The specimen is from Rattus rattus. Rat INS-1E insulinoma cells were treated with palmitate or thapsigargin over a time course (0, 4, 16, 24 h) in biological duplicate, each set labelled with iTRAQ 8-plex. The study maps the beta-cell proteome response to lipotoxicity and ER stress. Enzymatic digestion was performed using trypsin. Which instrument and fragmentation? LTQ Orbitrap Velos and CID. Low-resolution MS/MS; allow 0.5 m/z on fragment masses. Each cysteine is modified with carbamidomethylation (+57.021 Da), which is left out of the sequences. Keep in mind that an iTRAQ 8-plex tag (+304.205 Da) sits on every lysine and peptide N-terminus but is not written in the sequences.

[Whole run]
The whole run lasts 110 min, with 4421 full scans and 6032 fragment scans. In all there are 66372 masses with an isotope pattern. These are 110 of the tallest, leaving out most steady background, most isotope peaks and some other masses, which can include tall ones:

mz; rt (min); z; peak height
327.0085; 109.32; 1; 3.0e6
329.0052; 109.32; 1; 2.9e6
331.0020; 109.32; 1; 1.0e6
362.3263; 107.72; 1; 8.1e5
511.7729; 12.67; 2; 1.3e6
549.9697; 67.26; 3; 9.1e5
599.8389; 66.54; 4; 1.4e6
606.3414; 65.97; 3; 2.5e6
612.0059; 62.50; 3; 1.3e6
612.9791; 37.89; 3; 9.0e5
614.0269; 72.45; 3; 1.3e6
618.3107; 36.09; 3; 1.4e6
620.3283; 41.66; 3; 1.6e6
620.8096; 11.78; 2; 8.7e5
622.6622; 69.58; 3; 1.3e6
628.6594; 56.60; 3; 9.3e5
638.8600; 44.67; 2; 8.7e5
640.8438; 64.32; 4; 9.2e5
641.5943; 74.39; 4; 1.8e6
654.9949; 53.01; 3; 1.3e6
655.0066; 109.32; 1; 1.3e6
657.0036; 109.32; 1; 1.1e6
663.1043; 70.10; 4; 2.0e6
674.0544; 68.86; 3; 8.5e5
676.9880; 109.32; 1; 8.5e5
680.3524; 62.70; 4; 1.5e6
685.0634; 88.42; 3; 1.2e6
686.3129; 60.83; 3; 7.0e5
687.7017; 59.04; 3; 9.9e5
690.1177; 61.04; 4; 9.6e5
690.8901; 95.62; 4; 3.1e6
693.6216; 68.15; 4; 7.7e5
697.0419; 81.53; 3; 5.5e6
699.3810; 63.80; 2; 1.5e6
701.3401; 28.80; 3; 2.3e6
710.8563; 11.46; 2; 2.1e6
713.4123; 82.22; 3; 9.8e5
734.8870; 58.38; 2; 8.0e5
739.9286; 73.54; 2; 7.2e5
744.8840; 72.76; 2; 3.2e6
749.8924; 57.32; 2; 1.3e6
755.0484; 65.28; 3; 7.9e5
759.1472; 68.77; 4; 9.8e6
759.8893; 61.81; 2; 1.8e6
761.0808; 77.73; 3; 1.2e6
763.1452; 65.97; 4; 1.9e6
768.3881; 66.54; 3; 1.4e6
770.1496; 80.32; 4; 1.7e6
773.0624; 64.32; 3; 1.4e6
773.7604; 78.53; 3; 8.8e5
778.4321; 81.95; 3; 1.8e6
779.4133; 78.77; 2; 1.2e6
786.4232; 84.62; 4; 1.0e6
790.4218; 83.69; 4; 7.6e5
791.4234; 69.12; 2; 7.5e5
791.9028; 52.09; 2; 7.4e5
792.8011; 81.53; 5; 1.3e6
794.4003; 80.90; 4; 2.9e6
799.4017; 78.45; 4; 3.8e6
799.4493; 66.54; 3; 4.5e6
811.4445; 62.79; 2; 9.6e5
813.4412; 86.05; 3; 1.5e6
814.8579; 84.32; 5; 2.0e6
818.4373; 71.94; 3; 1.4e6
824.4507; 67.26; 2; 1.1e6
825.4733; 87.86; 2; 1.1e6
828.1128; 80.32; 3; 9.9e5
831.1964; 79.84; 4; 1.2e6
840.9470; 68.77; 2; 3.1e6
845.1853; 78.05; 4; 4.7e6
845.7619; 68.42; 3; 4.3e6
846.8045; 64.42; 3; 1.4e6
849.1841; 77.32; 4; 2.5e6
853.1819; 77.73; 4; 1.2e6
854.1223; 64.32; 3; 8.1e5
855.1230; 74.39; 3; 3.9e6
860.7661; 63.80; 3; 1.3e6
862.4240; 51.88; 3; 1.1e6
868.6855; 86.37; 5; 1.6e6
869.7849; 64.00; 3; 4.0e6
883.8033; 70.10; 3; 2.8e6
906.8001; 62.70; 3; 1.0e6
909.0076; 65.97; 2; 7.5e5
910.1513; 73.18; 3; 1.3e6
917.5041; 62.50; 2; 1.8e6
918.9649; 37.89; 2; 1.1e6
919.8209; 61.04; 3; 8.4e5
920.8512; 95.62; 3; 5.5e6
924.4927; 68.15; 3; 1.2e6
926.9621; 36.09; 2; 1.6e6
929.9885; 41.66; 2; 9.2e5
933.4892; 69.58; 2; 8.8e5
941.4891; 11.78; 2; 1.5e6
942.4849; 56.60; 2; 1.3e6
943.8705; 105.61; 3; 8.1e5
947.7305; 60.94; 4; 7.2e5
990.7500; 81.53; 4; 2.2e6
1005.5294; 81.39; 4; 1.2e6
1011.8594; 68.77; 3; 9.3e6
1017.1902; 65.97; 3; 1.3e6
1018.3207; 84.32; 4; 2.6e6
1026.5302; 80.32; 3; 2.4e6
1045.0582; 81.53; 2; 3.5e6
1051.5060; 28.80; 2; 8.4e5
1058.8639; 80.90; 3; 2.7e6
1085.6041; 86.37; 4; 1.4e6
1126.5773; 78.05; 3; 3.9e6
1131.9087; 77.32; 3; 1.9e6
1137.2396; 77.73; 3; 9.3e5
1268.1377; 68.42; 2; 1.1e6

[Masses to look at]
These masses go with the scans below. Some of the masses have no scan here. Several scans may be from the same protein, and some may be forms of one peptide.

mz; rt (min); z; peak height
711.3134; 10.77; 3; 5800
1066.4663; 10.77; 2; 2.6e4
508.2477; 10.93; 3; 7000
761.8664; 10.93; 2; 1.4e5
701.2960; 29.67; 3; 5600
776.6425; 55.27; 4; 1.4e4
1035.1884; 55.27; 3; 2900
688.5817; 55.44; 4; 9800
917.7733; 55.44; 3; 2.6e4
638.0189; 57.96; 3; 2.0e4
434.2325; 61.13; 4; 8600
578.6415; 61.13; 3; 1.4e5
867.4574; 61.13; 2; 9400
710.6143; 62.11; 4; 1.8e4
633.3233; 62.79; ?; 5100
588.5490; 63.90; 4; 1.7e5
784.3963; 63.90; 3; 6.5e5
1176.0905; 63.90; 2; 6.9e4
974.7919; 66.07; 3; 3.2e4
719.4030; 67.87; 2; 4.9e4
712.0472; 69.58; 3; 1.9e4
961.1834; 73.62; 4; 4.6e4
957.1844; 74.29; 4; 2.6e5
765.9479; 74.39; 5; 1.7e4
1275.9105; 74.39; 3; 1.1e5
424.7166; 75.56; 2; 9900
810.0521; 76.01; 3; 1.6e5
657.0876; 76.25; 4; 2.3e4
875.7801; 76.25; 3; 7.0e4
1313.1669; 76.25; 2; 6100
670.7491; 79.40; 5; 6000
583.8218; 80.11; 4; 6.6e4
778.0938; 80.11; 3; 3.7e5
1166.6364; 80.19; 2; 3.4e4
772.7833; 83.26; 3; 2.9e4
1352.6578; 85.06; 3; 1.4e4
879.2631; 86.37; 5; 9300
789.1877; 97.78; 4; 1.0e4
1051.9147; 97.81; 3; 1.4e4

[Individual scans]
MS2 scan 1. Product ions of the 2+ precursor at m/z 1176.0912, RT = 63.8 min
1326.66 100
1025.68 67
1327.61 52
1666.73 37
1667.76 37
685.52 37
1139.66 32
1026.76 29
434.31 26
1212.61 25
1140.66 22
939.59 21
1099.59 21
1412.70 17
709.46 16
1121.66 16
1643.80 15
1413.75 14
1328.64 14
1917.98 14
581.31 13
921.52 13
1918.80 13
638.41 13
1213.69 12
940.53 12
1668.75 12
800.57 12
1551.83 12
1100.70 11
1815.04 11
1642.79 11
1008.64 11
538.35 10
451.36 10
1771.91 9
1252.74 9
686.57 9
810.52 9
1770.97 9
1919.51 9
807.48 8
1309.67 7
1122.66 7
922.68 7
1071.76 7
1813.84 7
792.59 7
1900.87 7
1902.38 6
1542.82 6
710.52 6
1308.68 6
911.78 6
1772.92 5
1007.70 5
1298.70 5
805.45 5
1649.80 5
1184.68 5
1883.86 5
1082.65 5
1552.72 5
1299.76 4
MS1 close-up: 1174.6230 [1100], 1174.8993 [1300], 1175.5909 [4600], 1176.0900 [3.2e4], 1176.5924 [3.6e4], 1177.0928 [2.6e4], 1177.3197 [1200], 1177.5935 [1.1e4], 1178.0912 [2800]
Peptide: EFGATECINPQDFSK
P(correct): 99%
From: Alcohol dehydrogenase class-3 (Adh5, P12711, Rattus norvegicus)
Peak identities: 434.31 [b1], 451.36 [y1], 538.35 [y2], 581.31 [b2], 638.41 [b3], 685.52 [y3], 686.57 [y3 M+1], 709.46 [b4], 710.52 [b4 M+1], 792.59 [b5-H2O], 800.57 [y4], 810.52 [b5], 921.52 [b6-H2O], 922.68 [b6-H2O M+1], 939.59 [b6], 940.53 [b6 M+1], 1007.70 [y6-H2O], 1008.64 [y6-NH3], 1025.68 [y6], 1026.76 [y6 M+1], 1099.59 [b7], 1100.70 [b7 M+1], 1121.66 [y7-H2O], 1139.66 [y7], 1140.66 [y7 M+1], 1184.68 [a8], 1212.61 [b8], 1213.69 [b8 M+1], 1252.74 [y8], 1298.70 [a9], 1308.68 [b9-H2O], 1309.67 [b9-NH3], 1326.66 [b9], 1327.61 [b9 M+1], 1412.70 [y9], 1413.75 [y9 M+1], 1551.83 [b11], 1552.72 [b11 M+1], 1642.79 [y11], 1649.80 [b12-NH3], 1666.73 [b12], 1667.76 [b12 M+1], 1770.97 [y13], 1771.91 [y13 M+1], 1813.84 [b13], 1883.86 [b14-NH3], 1900.87 [b14], 1917.98 [y14], 1918.80 [y14 M+1]

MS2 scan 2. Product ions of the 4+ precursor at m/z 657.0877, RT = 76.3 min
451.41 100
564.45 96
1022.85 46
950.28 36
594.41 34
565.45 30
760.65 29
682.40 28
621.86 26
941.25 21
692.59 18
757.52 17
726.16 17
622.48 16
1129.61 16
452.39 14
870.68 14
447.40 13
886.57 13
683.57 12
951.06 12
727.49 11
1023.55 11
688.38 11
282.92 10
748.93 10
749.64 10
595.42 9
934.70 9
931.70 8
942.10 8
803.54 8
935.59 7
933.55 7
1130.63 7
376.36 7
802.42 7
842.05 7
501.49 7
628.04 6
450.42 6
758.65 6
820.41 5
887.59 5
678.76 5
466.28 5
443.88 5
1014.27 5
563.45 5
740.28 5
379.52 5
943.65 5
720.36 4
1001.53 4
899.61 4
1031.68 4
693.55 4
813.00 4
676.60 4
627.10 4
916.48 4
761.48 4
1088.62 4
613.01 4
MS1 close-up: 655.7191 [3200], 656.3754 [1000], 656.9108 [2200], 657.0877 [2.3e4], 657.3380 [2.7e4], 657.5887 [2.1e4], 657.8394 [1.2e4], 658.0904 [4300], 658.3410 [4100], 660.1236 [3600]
Peptide: AAFYEDQINYYDTYIK
P(correct): 99%
From: IQ motif containing GTPase activating protein 2 (Iqgap2, A0A8I6AM38, Rattus norvegicus)
Peak identities: 282.92 [y2++], 376.36 [b1], 447.40 [b2], 451.41 [y1], 452.39 [y1 M+1], 564.45 [y2], 565.45 [y2 M+1], 594.41 [b3], 595.42 [b3 M+1], 613.01 [b8-H2O++], 621.86 [b8++], 692.59 [y8++], 727.49 [y3], 748.93 [y9++], 757.52 [b4], 758.65 [b4 M+1], 760.65 [b10++], 813.00 [y10++], 842.05 [b11++], 870.68 [y11++], 886.57 [b5], 887.59 [b5 M+1], 899.61 [b12++], 941.25 [b13-H2O++], 943.65 [y5], 950.28 [b13++], 1001.53 [b6], 1022.85 [b14-H2O++], 1031.68 [b14++], 1129.61 [b7], 1130.63 [b7 M+1]

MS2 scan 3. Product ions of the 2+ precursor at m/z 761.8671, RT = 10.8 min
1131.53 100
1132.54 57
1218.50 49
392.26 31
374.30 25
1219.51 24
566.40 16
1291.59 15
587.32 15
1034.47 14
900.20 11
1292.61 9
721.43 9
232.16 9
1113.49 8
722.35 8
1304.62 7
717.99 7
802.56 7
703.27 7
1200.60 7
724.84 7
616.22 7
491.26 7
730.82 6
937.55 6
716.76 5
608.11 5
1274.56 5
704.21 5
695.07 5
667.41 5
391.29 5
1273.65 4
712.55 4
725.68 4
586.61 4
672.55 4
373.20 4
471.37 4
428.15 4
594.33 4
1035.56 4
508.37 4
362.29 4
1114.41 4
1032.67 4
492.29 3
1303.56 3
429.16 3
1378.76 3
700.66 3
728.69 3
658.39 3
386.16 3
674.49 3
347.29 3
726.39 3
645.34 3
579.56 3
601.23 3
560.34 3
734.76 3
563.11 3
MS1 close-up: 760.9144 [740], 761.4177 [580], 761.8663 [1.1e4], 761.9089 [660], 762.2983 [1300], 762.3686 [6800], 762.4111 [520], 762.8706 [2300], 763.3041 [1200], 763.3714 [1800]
Peptide: SPPSETEGSDGR
P(correct): 99%
From: Phosphatidylinositol 5-phosphate 4-kinase type-2 gamma (Pip4k2c, O88370, Rattus norvegicus)
Peak identities: 232.16 [y2], 347.29 [y3], 392.26 [b1], 471.37 [b2-H2O], 491.26 [y5], 566.40 [y11++], 645.34 [a4], 703.27 [y7-H2O], 721.43 [y7], 802.56 [b5], 937.55 [y9], 1032.67 [b7], 1034.47 [y10], 1035.56 [y10 M+1], 1113.49 [y11-H2O], 1131.53 [y11], 1132.54 [y11 M+1], 1273.65 [b10-H2O], 1291.59 [b10], 1292.61 [b10 M+1]

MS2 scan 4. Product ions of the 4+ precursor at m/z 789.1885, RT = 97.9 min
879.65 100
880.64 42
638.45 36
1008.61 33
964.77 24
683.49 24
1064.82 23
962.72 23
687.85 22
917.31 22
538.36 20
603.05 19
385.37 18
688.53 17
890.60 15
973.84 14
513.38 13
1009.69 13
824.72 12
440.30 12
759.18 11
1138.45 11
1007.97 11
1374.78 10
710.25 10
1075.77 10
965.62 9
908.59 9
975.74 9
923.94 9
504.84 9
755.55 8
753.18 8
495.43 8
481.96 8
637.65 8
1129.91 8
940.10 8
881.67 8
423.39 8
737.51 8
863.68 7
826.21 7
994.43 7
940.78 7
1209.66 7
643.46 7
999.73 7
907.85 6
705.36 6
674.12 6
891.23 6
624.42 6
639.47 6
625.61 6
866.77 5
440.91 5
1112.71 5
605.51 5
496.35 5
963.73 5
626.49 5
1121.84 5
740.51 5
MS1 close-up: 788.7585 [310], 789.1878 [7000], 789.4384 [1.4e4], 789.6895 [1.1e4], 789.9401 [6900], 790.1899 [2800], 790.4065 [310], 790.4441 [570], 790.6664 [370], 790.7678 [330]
Peptide: SELASAVLEAVENNTLSIEPVGLQPIR
P(correct): 99%
From: Rab-3A-interacting protein (Rab3ip, Q62739, Rattus norvegicus)
Peak identities: 385.37 [y3], 440.30 [y8++], 481.96 [b7++], 495.43 [y4-H2O], 504.84 [y9++], 513.38 [y4], 538.36 [b8++], 603.05 [b9++], 638.45 [b10++], 683.49 [y6], 705.36 [b4], 826.21 [y15++], 863.68 [b6], 879.65 [y8], 880.64 [y8 M+1], 890.60 [y16++], 917.31 [b15++], 940.10 [y17++], 962.72 [b7], 963.73 [b7 M+1], 964.77 [b16-H2O++], 973.84 [b16++], 975.74 [y18++], 1008.61 [y9], 1009.69 [y9 M+1], 1064.82 [b18-H2O++], 1075.77 [b8], 1121.84 [y10], 1138.45 [b19++], 1374.78 [b11]

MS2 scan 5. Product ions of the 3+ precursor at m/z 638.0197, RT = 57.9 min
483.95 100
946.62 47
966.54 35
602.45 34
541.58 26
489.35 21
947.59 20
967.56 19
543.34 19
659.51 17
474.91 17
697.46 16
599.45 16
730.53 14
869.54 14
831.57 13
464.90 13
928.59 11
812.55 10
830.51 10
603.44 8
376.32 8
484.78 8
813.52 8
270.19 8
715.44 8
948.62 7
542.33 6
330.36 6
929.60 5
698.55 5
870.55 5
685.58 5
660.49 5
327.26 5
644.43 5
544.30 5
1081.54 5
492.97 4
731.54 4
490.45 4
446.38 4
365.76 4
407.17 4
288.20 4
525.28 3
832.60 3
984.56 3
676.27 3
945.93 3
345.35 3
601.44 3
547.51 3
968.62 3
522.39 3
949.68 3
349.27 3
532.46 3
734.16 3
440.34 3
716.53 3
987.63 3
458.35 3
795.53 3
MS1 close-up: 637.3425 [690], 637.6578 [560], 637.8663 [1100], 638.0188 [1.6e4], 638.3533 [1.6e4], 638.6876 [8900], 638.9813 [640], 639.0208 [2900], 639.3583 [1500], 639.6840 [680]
Peptide: unidentified

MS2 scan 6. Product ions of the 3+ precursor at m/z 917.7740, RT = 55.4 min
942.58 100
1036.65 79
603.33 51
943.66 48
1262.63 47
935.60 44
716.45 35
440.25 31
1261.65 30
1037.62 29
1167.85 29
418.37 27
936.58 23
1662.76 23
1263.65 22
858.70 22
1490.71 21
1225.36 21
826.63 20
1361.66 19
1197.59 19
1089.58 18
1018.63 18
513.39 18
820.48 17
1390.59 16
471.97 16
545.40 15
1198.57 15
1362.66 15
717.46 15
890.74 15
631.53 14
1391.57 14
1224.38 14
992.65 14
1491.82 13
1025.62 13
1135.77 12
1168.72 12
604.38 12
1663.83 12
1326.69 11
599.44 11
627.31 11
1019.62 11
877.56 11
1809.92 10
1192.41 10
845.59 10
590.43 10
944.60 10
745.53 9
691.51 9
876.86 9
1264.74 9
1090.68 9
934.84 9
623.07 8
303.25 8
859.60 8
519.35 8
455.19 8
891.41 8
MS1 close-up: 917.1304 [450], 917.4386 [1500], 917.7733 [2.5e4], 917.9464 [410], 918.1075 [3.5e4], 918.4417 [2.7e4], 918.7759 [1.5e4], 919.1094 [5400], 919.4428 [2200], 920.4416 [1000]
Peptide: ITATEDTPEVEGDM[+15.9949]PELYHQR
P(correct): 99%
From: KIF-binding protein (Kifbp, Q4G074, Rattus norvegicus)
Peak identities: 303.25 [y2], 418.37 [b1], 440.25 [y3], 471.97 [y7++], 519.35 [b2], 545.40 [y8++], 590.43 [b3], 603.33 [y4], 604.38 [y4 M+1], 631.53 [y10++], 691.51 [b4], 716.45 [y5], 717.46 [y5 M+1], 745.53 [y12++], 820.48 [b5], 845.59 [y6], 858.70 [y14++], 935.60 [b6], 936.58 [b6 M+1], 942.58 [y7], 943.66 [y7 M+1], 1018.63 [b16++ or b7-H2O], 1036.65 [b7], 1037.62 [b7 M+1], 1089.58 [y8], 1090.68 [y8 M+1], 1167.85 [y20++], 1225.36 [b19++], 1261.65 [y10], 1262.63 [b9], 1263.65 [b9 M+1], 1361.66 [b10], 1362.66 [b10 M+1], 1390.59 [y11], 1391.57 [y11 M+1], 1490.71 [b11], 1491.82 [b11 M+1], 1662.76 [b13], 1663.83 [b13 M+1], 1809.92 [b14]

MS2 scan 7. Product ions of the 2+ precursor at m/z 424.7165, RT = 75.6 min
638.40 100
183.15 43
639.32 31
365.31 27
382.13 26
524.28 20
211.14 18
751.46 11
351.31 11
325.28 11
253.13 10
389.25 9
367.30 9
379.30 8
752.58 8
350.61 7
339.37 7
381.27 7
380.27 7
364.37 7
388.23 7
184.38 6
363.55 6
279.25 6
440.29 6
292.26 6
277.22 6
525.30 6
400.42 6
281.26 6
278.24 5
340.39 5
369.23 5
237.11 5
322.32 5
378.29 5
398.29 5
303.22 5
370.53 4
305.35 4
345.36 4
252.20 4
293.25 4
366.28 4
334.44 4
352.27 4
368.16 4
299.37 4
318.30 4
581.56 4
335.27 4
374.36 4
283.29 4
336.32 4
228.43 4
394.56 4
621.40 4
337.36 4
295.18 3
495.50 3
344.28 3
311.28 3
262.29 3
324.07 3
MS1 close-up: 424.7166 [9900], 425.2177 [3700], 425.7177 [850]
Peptide: no reliable match

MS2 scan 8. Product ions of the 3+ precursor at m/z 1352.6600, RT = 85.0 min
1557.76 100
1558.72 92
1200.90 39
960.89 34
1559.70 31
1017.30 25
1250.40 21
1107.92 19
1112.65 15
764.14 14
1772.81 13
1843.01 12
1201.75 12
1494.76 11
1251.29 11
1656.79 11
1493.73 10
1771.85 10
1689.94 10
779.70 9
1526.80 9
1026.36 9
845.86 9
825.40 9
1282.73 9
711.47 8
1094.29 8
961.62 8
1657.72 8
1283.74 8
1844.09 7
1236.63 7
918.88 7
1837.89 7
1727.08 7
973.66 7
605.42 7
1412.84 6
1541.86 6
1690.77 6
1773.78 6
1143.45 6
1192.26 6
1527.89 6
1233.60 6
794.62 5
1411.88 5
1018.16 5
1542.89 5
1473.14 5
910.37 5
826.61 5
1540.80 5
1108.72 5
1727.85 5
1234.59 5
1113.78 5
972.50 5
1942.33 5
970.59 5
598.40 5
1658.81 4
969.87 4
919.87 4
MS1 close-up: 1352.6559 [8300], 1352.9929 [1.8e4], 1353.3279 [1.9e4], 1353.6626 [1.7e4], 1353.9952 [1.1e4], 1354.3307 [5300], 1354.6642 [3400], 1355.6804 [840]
Peptide: HGVITGQDGIEDYFTLYADVPLNNM[+15.9949]FGYSTELR
P(correct): 99%
From: Elongation factor G, mitochondrial (Gfm1, Q07803, Rattus norvegicus)
Peak identities: 598.40 [b3], 605.42 [y5], 711.47 [b4], 764.14 [b12++], 779.70 [y13++], 825.40 [y7], 845.86 [b13++], 918.88 [b14++], 972.50 [y8], 1017.30 [b16-H2O++], 1026.36 [b16++], 1107.92 [b17++], 1112.65 [b8], 1113.78 [b8 M+1], 1200.90 [b19++], 1233.60 [y10], 1234.59 [y10 M+1], 1250.40 [b20++], 1282.73 [b10], 1283.74 [b10 M+1], 1411.88 [b11], 1526.80 [b12], 1527.89 [b12 M+1], 1540.80 [y13-NH3], 1557.76 [y13], 1558.72 [y13 M+1], 1656.79 [y14], 1657.72 [y14 M+1], 1689.94 [b13], 1690.77 [b13 M+1], 1771.85 [y15], 1772.81 [y15 M+1], 1843.01 [y16], 1844.09 [y16 M+1]

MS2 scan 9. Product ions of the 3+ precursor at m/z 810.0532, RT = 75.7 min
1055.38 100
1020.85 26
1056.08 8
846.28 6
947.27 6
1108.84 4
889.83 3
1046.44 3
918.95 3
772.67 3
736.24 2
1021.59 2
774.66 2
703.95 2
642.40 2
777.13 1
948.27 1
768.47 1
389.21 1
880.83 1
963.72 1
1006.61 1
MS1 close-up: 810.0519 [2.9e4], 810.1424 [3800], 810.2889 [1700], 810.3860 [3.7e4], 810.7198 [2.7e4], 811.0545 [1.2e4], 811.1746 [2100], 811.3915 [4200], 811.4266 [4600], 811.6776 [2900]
Peptide: ISAEEALQHPYFSDFCP[+15.9949]P
P(correct): 20%
Also possible: ISAEEALQHPYFSDFCPP[+15.9949] (confidence 20%); something else (confidence 60%)
These differ only in where the modification sits.
From: Cyclin-dependent kinase 5 (Cdk5, Q03114, Rattus norvegicus), if the peptide is right
Peak identities (top candidate): 772.67 [b11++], 846.28 [b12++], 889.83 [b13++], 947.27 [b14++], 1020.85 [b15++]

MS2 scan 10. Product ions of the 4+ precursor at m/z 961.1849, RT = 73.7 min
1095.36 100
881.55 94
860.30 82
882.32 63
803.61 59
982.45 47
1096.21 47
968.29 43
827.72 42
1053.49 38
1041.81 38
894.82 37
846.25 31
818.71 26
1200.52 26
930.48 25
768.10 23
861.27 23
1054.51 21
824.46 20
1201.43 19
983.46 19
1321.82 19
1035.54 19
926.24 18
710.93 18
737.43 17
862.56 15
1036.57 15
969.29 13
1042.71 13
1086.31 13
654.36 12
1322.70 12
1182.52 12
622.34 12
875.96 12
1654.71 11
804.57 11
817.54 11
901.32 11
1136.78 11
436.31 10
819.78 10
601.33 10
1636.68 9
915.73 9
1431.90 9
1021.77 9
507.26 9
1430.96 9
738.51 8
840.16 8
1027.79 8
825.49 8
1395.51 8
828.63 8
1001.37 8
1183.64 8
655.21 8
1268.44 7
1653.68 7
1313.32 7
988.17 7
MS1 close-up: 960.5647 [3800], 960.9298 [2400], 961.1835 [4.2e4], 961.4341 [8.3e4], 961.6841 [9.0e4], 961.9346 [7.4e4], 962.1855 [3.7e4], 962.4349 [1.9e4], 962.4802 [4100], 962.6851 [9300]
Peptide: not identified

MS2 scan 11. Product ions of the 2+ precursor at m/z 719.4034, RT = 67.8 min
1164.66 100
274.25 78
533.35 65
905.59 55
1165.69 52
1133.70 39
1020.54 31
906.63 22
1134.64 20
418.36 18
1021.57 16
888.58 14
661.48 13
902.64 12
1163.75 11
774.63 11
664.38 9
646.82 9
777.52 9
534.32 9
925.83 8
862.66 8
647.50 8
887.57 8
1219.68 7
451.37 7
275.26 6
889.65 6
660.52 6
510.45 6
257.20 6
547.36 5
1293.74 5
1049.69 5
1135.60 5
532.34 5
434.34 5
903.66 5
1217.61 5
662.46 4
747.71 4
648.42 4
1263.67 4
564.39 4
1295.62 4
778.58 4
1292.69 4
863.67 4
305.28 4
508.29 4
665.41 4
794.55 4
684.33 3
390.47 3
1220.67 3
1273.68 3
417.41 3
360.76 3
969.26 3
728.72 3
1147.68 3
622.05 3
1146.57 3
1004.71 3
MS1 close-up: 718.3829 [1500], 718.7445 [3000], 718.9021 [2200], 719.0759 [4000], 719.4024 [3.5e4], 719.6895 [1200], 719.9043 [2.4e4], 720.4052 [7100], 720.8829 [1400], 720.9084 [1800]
Peptide: LDQLQFDVR
P(correct): 99%
From: non-specific serine/threonine protein kinase (Mink1, F1LN69, Rattus norvegicus)
Peak identities: 257.20 [y2-NH3], 274.25 [y2], 390.47 [a1], 418.36 [b1], 533.35 [b2], 534.32 [b2 M+1], 661.48 [b3], 662.46 [b3 M+1], 664.38 [y5], 665.41 [y5 M+1], 774.63 [b4], 777.52 [y6], 778.58 [y6 M+1], 887.57 [y7-H2O], 888.58 [y7-NH3], 889.65 [y7-NH3 M+1], 902.64 [b5], 903.66 [b5 M+1], 905.59 [y7], 906.63 [y7 M+1], 1020.54 [y8], 1021.57 [y8 M+1], 1049.69 [b6], 1146.57 [b7-H2O], 1147.68 [b7-NH3], 1164.66 [b7], 1165.69 [b7 M+1], 1263.67 [b8]

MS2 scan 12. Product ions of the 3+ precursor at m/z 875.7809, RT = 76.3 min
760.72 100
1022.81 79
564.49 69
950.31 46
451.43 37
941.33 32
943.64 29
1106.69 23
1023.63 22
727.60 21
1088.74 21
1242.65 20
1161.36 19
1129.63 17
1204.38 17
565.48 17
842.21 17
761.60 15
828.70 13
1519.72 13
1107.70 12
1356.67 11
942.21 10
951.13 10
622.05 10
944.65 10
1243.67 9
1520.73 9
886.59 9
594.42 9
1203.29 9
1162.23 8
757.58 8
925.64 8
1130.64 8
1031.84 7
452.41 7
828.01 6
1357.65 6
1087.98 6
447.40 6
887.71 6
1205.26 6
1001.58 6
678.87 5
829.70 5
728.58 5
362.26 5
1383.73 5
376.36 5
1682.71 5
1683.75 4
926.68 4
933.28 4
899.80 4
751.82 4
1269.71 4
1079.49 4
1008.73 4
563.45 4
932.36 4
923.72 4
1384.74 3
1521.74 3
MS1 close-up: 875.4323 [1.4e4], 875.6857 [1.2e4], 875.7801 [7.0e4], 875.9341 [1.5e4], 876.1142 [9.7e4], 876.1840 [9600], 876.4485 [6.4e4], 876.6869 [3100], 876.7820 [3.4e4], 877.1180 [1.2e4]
Same neutral mass as scan 2, in a different charge state and at about the same time. Shared peaks include scan 2's b11++, b12++, b13++, b14++, y1, y2, y3 and y5.
Peptide: AAFYEDQINYYDTYIK
P(correct): 99%
From: IQ motif containing GTPase activating protein 2 (Iqgap2, A0A8I6AM38, Rattus norvegicus)
Peak identities: 376.36 [b1], 447.40 [b2], 451.43 [y1], 452.41 [y1 M+1], 564.49 [y2], 565.48 [y2 M+1], 594.42 [b3], 622.05 [b8++], 678.87 [b9++], 727.60 [y3], 728.58 [y3 M+1], 757.58 [b4], 760.72 [b10++], 828.70 [y4], 829.70 [y4 M+1], 842.21 [b11++], 886.59 [b5], 887.71 [b5 M+1], 899.80 [b12++], 925.64 [y5-H2O], 926.68 [y5-H2O M+1], 941.33 [b13-H2O++], 943.64 [y5], 944.65 [y5 M+1], 950.31 [b13++], 1001.58 [b6], 1022.81 [b14-H2O++], 1031.84 [b14++], 1106.69 [y6], 1107.70 [y6 M+1], 1129.63 [b7], 1130.64 [b7 M+1], 1242.65 [b8], 1243.67 [b8 M+1], 1269.71 [y7], 1356.67 [b9], 1357.65 [b9 M+1], 1383.73 [y8], 1384.74 [y8 M+1], 1519.72 [b10], 1520.73 [b10 M+1]

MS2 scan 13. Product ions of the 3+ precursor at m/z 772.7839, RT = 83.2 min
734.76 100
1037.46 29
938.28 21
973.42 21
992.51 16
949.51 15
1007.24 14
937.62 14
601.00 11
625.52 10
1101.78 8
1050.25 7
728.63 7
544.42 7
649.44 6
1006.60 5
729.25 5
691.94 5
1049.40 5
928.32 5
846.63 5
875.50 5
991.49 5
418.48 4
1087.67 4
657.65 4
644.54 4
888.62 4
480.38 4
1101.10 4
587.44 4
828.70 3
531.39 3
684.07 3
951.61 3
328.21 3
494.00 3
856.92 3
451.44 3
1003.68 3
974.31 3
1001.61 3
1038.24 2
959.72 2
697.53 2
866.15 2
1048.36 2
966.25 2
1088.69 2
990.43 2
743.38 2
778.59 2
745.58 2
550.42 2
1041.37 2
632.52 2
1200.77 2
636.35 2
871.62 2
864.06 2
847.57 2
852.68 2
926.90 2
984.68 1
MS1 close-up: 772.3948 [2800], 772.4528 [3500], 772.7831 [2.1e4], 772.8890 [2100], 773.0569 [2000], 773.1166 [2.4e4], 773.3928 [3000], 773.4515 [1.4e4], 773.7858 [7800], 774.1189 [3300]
Peptide: TDDPLLQLLQKAQQP
P(correct): 99%
From: m7GpppX diphosphatase (Dcps, Q8K4F7, Rattus norvegicus)
Peak identities: 544.42 [b7++], 601.00 [b8++], 636.35 [b3], 734.76 [b14+++], 846.63 [b5], 847.57 [b5 M+1], 875.50 [y5], 937.62 [b11++], 959.72 [b6], 973.42 [b12++], 1003.68 [y6], 1037.46 [b13++], 1087.67 [b7], 1088.69 [b7 M+1], 1200.77 [b8]

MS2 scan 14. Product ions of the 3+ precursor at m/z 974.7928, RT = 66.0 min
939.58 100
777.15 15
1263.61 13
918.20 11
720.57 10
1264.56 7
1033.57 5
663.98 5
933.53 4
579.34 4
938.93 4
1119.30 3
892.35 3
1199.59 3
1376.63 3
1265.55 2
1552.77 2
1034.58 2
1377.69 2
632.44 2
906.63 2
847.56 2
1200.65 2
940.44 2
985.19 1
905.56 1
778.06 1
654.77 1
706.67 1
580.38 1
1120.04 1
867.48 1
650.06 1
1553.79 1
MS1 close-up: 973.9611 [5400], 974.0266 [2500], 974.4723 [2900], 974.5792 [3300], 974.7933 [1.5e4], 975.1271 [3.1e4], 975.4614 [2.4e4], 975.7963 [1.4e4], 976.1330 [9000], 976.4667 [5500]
Peptide: unidentified

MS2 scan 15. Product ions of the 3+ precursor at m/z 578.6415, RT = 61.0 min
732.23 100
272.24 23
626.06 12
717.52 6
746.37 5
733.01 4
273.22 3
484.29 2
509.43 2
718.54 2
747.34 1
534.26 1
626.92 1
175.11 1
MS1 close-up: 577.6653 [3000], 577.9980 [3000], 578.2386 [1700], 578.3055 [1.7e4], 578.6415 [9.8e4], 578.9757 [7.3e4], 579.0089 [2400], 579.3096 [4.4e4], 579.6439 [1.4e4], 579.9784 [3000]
Peptide: LIADFRDDPDPR
P(correct): 90%
From: Aspartate aminotransferase, cytoplasmic (Got1, P13221, Rattus norvegicus)
Peak identities: 272.24 [y2], 484.29 [y4], 626.06 [b8++], 717.52 [b4], 718.54 [b4 M+1], 732.23 [b10++]

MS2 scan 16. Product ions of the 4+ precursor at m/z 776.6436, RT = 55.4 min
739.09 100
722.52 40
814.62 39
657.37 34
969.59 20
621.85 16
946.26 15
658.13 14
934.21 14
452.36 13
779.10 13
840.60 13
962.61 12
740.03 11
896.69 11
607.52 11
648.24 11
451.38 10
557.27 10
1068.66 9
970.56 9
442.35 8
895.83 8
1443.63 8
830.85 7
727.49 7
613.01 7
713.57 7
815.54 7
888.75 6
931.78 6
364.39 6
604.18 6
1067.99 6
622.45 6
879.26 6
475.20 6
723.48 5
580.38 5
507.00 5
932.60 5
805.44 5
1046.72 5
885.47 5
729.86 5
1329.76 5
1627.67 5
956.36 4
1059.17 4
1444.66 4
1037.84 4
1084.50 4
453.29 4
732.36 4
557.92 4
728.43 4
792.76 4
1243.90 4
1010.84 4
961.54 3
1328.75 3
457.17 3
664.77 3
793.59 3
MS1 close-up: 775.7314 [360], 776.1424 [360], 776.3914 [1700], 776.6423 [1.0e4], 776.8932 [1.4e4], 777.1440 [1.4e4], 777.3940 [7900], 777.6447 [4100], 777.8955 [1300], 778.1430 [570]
Peptide: M[+15.9949]QM[+15.9949]LEDEDDLAYAETEKK
P(correct): 99%
From: Cytoplasmic dynein 1 heavy chain 1 (Dync1h1, P38650, Rattus norvegicus)
Peak identities: 451.38 [y1], 452.36 [b1], 453.29 [b1 M+1], 507.00 [y3++], 580.38 [b2], 607.52 [b7++], 621.85 [y5++], 657.37 [y6++], 713.57 [b9-H2O++], 722.52 [b9++], 727.49 [b3], 728.43 [b3 M+1], 739.09 [y7++], 779.10 [b10++], 805.44 [b11-H2O++], 814.62 [b11++], 840.60 [b4], 888.75 [y10++], 946.26 [y11++], 969.59 [b5], 970.56 [b5 M+1], 1010.84 [y12++], 1046.72 [b15++], 1059.17 [y13-H2O++], 1084.50 [b6], 1328.75 [b8], 1443.63 [b9], 1444.66 [b9 M+1], 1627.67 [b11]

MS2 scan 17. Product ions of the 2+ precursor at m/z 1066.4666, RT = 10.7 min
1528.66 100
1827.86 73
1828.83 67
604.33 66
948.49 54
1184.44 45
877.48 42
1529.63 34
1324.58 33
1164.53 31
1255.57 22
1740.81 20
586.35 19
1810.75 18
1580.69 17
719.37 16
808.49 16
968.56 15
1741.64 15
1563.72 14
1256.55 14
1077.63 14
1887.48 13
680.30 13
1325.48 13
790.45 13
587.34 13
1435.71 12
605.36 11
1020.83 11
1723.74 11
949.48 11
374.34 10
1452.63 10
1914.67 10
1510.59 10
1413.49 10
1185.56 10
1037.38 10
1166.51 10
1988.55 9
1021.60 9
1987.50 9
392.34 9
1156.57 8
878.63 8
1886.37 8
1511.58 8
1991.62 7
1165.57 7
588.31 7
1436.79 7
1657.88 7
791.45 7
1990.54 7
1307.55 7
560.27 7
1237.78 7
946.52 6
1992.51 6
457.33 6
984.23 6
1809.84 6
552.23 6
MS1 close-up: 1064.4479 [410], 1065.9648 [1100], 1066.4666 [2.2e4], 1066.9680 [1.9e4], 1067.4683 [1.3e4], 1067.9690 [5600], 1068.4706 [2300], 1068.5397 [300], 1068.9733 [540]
Peptide: SCQQCSEASADQTEAR
P(correct): 99%
From: Crystallin beta-gamma domain containing 3 (Crybg3, M0RDY6, Rattus norvegicus)
Peak identities: 392.34 [b1], 552.23 [b2], 586.35 [y5-H2O], 604.33 [y5], 605.36 [y5 M+1], 680.30 [b3], 719.37 [y6], 790.45 [y7 or b4-H2O], 808.49 [b4], 877.48 [y8], 878.63 [y8 M+1], 948.49 [y9], 949.48 [y9 M+1], 968.56 [b5], 1037.38 [b6-H2O], 1077.63 [y10], 1156.57 [a7], 1164.53 [y11], 1165.57 [y11 M+1], 1166.51 [b7-H2O], 1184.44 [b7], 1185.56 [b7 M+1], 1255.57 [b8], 1256.55 [b8 M+1], 1307.55 [y12-NH3], 1324.58 [y12], 1325.48 [y12 M+1], 1413.49 [b10], 1452.63 [y13], 1510.59 [b11-H2O], 1528.66 [b11], 1529.63 [b11 M+1], 1563.72 [y14-NH3], 1580.69 [y14], 1723.74 [y15-NH3], 1740.81 [y15], 1741.64 [y15 M+1]

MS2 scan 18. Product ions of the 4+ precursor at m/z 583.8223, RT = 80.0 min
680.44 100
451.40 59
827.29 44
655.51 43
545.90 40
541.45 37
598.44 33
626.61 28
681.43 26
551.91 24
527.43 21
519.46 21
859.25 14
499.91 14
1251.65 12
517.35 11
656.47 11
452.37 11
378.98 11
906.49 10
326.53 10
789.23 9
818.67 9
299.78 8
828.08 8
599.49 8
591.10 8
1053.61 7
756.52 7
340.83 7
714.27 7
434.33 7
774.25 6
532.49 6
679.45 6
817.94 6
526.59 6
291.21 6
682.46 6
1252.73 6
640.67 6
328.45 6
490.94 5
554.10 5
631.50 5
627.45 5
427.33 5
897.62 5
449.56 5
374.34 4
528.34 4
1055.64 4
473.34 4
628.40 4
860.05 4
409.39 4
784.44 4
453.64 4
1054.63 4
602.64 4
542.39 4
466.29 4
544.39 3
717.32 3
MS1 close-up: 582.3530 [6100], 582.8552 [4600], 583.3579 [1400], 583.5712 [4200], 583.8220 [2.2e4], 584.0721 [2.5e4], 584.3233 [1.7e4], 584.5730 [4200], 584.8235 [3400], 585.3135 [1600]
Peptide: EM[+15.9949]VPEFVVPDLTGFK
P(correct): 99%
From: Large ribosomal subunit protein mL41 (Mrpl41, Q5BJX1, Rattus norvegicus)
Peak identities: 299.78 [y2++], 328.45 [y3++], 378.98 [y4++], 451.40 [y1], 452.37 [y1 M+1], 527.43 [b6++], 541.45 [y7++], 591.10 [y8++], 598.44 [y2], 599.49 [y2 M+1], 626.61 [b8++], 640.67 [y9++], 655.51 [y3], 656.47 [y3 M+1], 680.44 [b3], 681.43 [b3 M+1], 756.52 [y4], 789.23 [b11++], 827.29 [y12++], 859.25 [b13-H2O++], 906.49 [b5], 1053.61 [b6], 1054.63 [b6 M+1], 1251.65 [b8], 1252.73 [b8 M+1]

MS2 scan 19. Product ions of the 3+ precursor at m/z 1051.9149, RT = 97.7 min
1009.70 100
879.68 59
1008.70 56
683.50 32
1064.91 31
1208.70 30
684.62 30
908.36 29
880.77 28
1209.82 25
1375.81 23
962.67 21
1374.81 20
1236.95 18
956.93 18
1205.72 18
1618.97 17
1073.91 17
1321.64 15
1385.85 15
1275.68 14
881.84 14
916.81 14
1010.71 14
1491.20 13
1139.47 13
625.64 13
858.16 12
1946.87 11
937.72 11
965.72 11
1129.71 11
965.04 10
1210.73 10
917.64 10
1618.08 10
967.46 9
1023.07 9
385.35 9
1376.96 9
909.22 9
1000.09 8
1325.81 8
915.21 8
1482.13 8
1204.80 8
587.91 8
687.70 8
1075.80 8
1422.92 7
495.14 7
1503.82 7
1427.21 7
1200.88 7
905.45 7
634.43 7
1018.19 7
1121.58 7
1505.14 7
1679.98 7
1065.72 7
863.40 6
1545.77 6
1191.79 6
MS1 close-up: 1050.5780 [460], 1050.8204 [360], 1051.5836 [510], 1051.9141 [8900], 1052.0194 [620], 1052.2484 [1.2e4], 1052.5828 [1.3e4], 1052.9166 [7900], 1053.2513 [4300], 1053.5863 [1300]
Same neutral mass as scan 4, in a different charge state and at about the same time. The peaks in common include scan 4's b7, b8, b11, y3, y6, y8, y9 and y10.
Peptide: SELASAVLEAVENNTLSIEPVGLQPIR
P(correct): 99%
From: Rab-3A-interacting protein (Rab3ip, Q62739, Rattus norvegicus)
Peak identities: 385.35 [y3], 634.43 [b3], 683.50 [y6], 863.40 [b6], 879.68 [y8], 880.77 [y8 M+1], 962.67 [b7], 1008.70 [y9], 1064.91 [b18-H2O++], 1073.91 [b18++], 1075.80 [b8], 1121.58 [y10], 1191.79 [y11-NH3], 1204.80 [b9], 1208.70 [y11], 1209.82 [y11 M+1], 1275.68 [b10], 1321.64 [y12 or b23++], 1374.81 [b11], 1422.92 [y13], 1503.82 [b12], 1618.08 [b13]

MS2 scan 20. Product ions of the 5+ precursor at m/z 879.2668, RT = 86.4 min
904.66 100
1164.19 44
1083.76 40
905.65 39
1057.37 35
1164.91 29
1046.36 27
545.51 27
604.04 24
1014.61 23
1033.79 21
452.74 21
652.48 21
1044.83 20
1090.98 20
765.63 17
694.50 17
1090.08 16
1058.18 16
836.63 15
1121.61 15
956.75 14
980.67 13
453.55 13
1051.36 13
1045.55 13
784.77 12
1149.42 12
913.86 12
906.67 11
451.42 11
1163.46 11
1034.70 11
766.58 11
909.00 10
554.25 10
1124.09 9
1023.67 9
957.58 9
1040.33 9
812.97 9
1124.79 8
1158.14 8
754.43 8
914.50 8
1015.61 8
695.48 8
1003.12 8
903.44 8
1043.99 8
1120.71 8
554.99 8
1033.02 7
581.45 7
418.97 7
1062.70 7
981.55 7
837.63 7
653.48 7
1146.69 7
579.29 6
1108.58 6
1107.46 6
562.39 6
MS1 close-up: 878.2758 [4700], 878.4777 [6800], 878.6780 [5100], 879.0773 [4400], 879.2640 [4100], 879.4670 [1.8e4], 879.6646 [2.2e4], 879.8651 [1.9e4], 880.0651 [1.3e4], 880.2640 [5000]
Peptide: no confident match

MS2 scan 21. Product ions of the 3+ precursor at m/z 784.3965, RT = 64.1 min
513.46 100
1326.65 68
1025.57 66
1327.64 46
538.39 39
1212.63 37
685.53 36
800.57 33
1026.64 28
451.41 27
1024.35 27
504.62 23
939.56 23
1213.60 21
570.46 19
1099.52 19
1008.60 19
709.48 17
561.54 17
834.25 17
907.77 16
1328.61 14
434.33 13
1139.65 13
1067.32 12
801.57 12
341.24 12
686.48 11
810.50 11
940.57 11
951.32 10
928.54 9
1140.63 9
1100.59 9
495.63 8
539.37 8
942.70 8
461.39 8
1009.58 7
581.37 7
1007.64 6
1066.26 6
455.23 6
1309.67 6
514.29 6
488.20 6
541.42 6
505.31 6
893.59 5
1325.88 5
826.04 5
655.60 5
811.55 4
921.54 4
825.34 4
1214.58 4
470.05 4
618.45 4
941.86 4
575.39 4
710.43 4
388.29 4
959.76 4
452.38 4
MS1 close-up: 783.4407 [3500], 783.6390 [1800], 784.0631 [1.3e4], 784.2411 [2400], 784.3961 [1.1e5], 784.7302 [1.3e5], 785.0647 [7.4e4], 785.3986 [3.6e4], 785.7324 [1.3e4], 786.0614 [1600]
The same neutral mass as scan 1, in a different charge state and at about the same time. Recurring here: that scan's b8, b9, y1, y2, y3, y4, y6 and y7.
Peptide: EFGATECINPQDFSK
P(correct): 99%
From: Alcohol dehydrogenase class-3 (Adh5, P12711, Rattus norvegicus)
Peak identities: 434.33 [b1], 451.41 [y1], 452.38 [y1 M+1], 513.46 [y6++], 538.39 [y2], 539.37 [y2 M+1], 541.42 [b7-H2O++], 561.54 [y7-H2O++], 570.46 [y7++], 581.37 [b2], 685.53 [y3], 686.48 [y3 M+1], 709.48 [b4], 710.43 [b4 M+1], 800.57 [y4], 801.57 [y4 M+1], 810.50 [b5], 811.55 [b5 M+1], 834.25 [b12++], 907.77 [b13++], 921.54 [b6-H2O], 928.54 [y5], 939.56 [b6], 940.57 [b6 M+1], 959.76 [y14++], 1007.64 [y6-H2O], 1008.60 [y6-NH3], 1009.58 [y6-NH3 M+1], 1025.57 [y6], 1026.64 [y6 M+1], 1099.52 [b7], 1100.59 [b7 M+1], 1139.65 [y7], 1140.63 [y7 M+1], 1212.63 [b8], 1213.60 [b8 M+1], 1309.67 [b9-NH3], 1326.65 [b9], 1327.64 [b9 M+1]

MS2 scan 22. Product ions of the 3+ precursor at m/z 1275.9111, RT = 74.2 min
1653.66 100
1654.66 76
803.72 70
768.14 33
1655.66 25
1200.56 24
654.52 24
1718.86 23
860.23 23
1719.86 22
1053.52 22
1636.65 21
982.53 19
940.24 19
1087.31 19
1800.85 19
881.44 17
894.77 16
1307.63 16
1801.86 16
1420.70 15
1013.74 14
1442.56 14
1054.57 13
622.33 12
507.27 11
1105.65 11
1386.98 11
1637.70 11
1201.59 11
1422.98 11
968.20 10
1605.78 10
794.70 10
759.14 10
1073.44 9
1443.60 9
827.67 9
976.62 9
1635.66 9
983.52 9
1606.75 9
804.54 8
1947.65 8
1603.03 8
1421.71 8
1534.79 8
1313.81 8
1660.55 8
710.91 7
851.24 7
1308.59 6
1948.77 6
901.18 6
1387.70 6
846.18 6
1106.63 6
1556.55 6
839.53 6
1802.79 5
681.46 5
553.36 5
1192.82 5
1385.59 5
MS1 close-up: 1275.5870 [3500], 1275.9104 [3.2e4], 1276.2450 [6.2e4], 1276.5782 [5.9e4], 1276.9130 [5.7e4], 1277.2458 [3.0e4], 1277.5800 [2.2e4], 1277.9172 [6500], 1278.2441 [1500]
Peptide: QTFTGHESDINAICFFPNGNAFATGSDDATCR
P(correct): 99%
From: Guanine nucleotide-binding protein G(I)/G(S)/G(T) subunit beta-1 (Gnb1, P54311, Rattus norvegicus)
Peak identities: 507.27 [y4], 553.36 [b7++], 622.33 [y5], 654.52 [b9++], 681.46 [b3], 710.91 [b10++], 768.14 [b11++], 803.72 [b12++], 827.67 [y16++], 839.53 [b5], 860.23 [b13++], 881.44 [y8], 901.18 [y17++], 940.24 [b14++], 976.62 [b6], 982.53 [y9], 983.52 [y9 M+1], 1013.74 [b15++], 1053.52 [y10], 1087.31 [b16++], 1105.65 [b7], 1106.63 [b7 M+1], 1200.56 [y11], 1201.59 [y11 M+1], 1307.63 [b9], 1313.81 [b21++], 1385.59 [y13], 1420.70 [b10], 1421.71 [b10 M+1], 1422.98 [b23++], 1442.56 [y14], 1443.60 [y14 M+1], 1534.79 [b11], 1556.55 [y15], 1603.03 [b27++], 1605.78 [b12], 1606.75 [b12 M+1], 1653.66 [y16], 1654.66 [y16 M+1], 1660.55 [b28++], 1718.86 [b13], 1719.86 [b13 M+1], 1800.85 [y17], 1801.86 [y17 M+1]

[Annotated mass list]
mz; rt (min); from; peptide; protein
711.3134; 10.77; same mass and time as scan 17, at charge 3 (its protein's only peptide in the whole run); SCQQCSEASADQTEAR; Crybg3 (rests on one peptide)
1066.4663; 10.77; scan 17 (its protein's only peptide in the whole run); SCQQCSEASADQTEAR; Crybg3 (rests on one peptide)
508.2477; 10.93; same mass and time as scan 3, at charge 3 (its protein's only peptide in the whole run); SPPSETEGSDGR; Pip4k2c (rests on one peptide)
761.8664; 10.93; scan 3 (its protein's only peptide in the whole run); SPPSETEGSDGR; Pip4k2c (rests on one peptide)
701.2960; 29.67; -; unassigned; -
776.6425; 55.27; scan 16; M[+15.9949]QM[+15.9949]LEDEDDLAYAETEKK; Dync1h1
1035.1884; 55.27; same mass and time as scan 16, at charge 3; M[+15.9949]QM[+15.9949]LEDEDDLAYAETEKK; Dync1h1
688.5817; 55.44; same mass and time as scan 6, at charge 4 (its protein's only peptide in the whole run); ITATEDTPEVEGDM[+15.9949]PELYHQR; Kifbp (rests on one peptide)
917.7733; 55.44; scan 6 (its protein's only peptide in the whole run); ITATEDTPEVEGDM[+15.9949]PELYHQR; Kifbp (rests on one peptide)
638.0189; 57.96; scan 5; unassigned; -
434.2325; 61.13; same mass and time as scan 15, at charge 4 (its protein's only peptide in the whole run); LIADFRDDPDPR; Got1 (rests on one peptide)
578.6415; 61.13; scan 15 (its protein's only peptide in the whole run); LIADFRDDPDPR; Got1 (rests on one peptide)
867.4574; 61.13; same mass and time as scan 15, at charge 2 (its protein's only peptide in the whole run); LIADFRDDPDPR; Got1 (rests on one peptide)
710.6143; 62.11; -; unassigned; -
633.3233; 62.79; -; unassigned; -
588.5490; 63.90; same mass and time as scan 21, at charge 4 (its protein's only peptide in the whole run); EFGATECINPQDFSK; Adh5 (rests on one peptide)
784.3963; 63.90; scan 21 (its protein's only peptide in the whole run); EFGATECINPQDFSK; Adh5 (rests on one peptide)
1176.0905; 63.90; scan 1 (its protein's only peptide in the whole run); EFGATECINPQDFSK; Adh5 (rests on one peptide)
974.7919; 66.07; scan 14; unassigned; -
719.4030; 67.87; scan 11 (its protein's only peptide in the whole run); LDQLQFDVR; Mink1 (rests on one peptide)
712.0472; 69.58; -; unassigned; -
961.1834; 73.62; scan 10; unassigned; -
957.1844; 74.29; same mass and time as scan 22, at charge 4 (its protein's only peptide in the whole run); QTFTGHESDINAICFFPNGNAFATGSDDATCR; Gnb1 (rests on one peptide)
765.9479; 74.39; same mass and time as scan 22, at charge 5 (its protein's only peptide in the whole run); QTFTGHESDINAICFFPNGNAFATGSDDATCR; Gnb1 (rests on one peptide)
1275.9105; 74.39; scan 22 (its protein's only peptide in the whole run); QTFTGHESDINAICFFPNGNAFATGSDDATCR; Gnb1 (rests on one peptide)
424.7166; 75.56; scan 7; unassigned; -
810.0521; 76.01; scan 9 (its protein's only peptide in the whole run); ISAEEALQHPYFSDFCP[+15.9949]P (only a guess); Cdk5, if the peptide is right (rests on one peptide)
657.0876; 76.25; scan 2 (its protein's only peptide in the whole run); AAFYEDQINYYDTYIK; Iqgap2 (rests on one peptide)
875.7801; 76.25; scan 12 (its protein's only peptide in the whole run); AAFYEDQINYYDTYIK; Iqgap2 (rests on one peptide)
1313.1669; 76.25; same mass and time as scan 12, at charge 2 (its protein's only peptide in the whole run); AAFYEDQINYYDTYIK; Iqgap2 (rests on one peptide)
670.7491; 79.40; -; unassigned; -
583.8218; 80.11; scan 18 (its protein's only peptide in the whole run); EM[+15.9949]VPEFVVPDLTGFK; Mrpl41 (rests on one peptide)
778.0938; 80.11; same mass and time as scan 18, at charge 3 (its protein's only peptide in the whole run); EM[+15.9949]VPEFVVPDLTGFK; Mrpl41 (rests on one peptide)
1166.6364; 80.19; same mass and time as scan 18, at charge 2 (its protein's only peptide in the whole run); EM[+15.9949]VPEFVVPDLTGFK; Mrpl41 (rests on one peptide)
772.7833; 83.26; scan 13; TDDPLLQLLQKAQQP; Dcps
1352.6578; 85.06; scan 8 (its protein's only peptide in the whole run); HGVITGQDGIEDYFTLYADVPLNNM[+15.9949]FGYSTELR; Gfm1 (rests on one peptide)
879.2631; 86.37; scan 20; unassigned; -
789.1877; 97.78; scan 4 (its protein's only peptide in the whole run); SELASAVLEAVENNTLSIEPVGLQPIR; Rab3ip (rests on one peptide)
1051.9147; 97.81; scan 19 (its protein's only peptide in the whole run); SELASAVLEAVENNTLSIEPVGLQPIR; Rab3ip (rests on one peptide)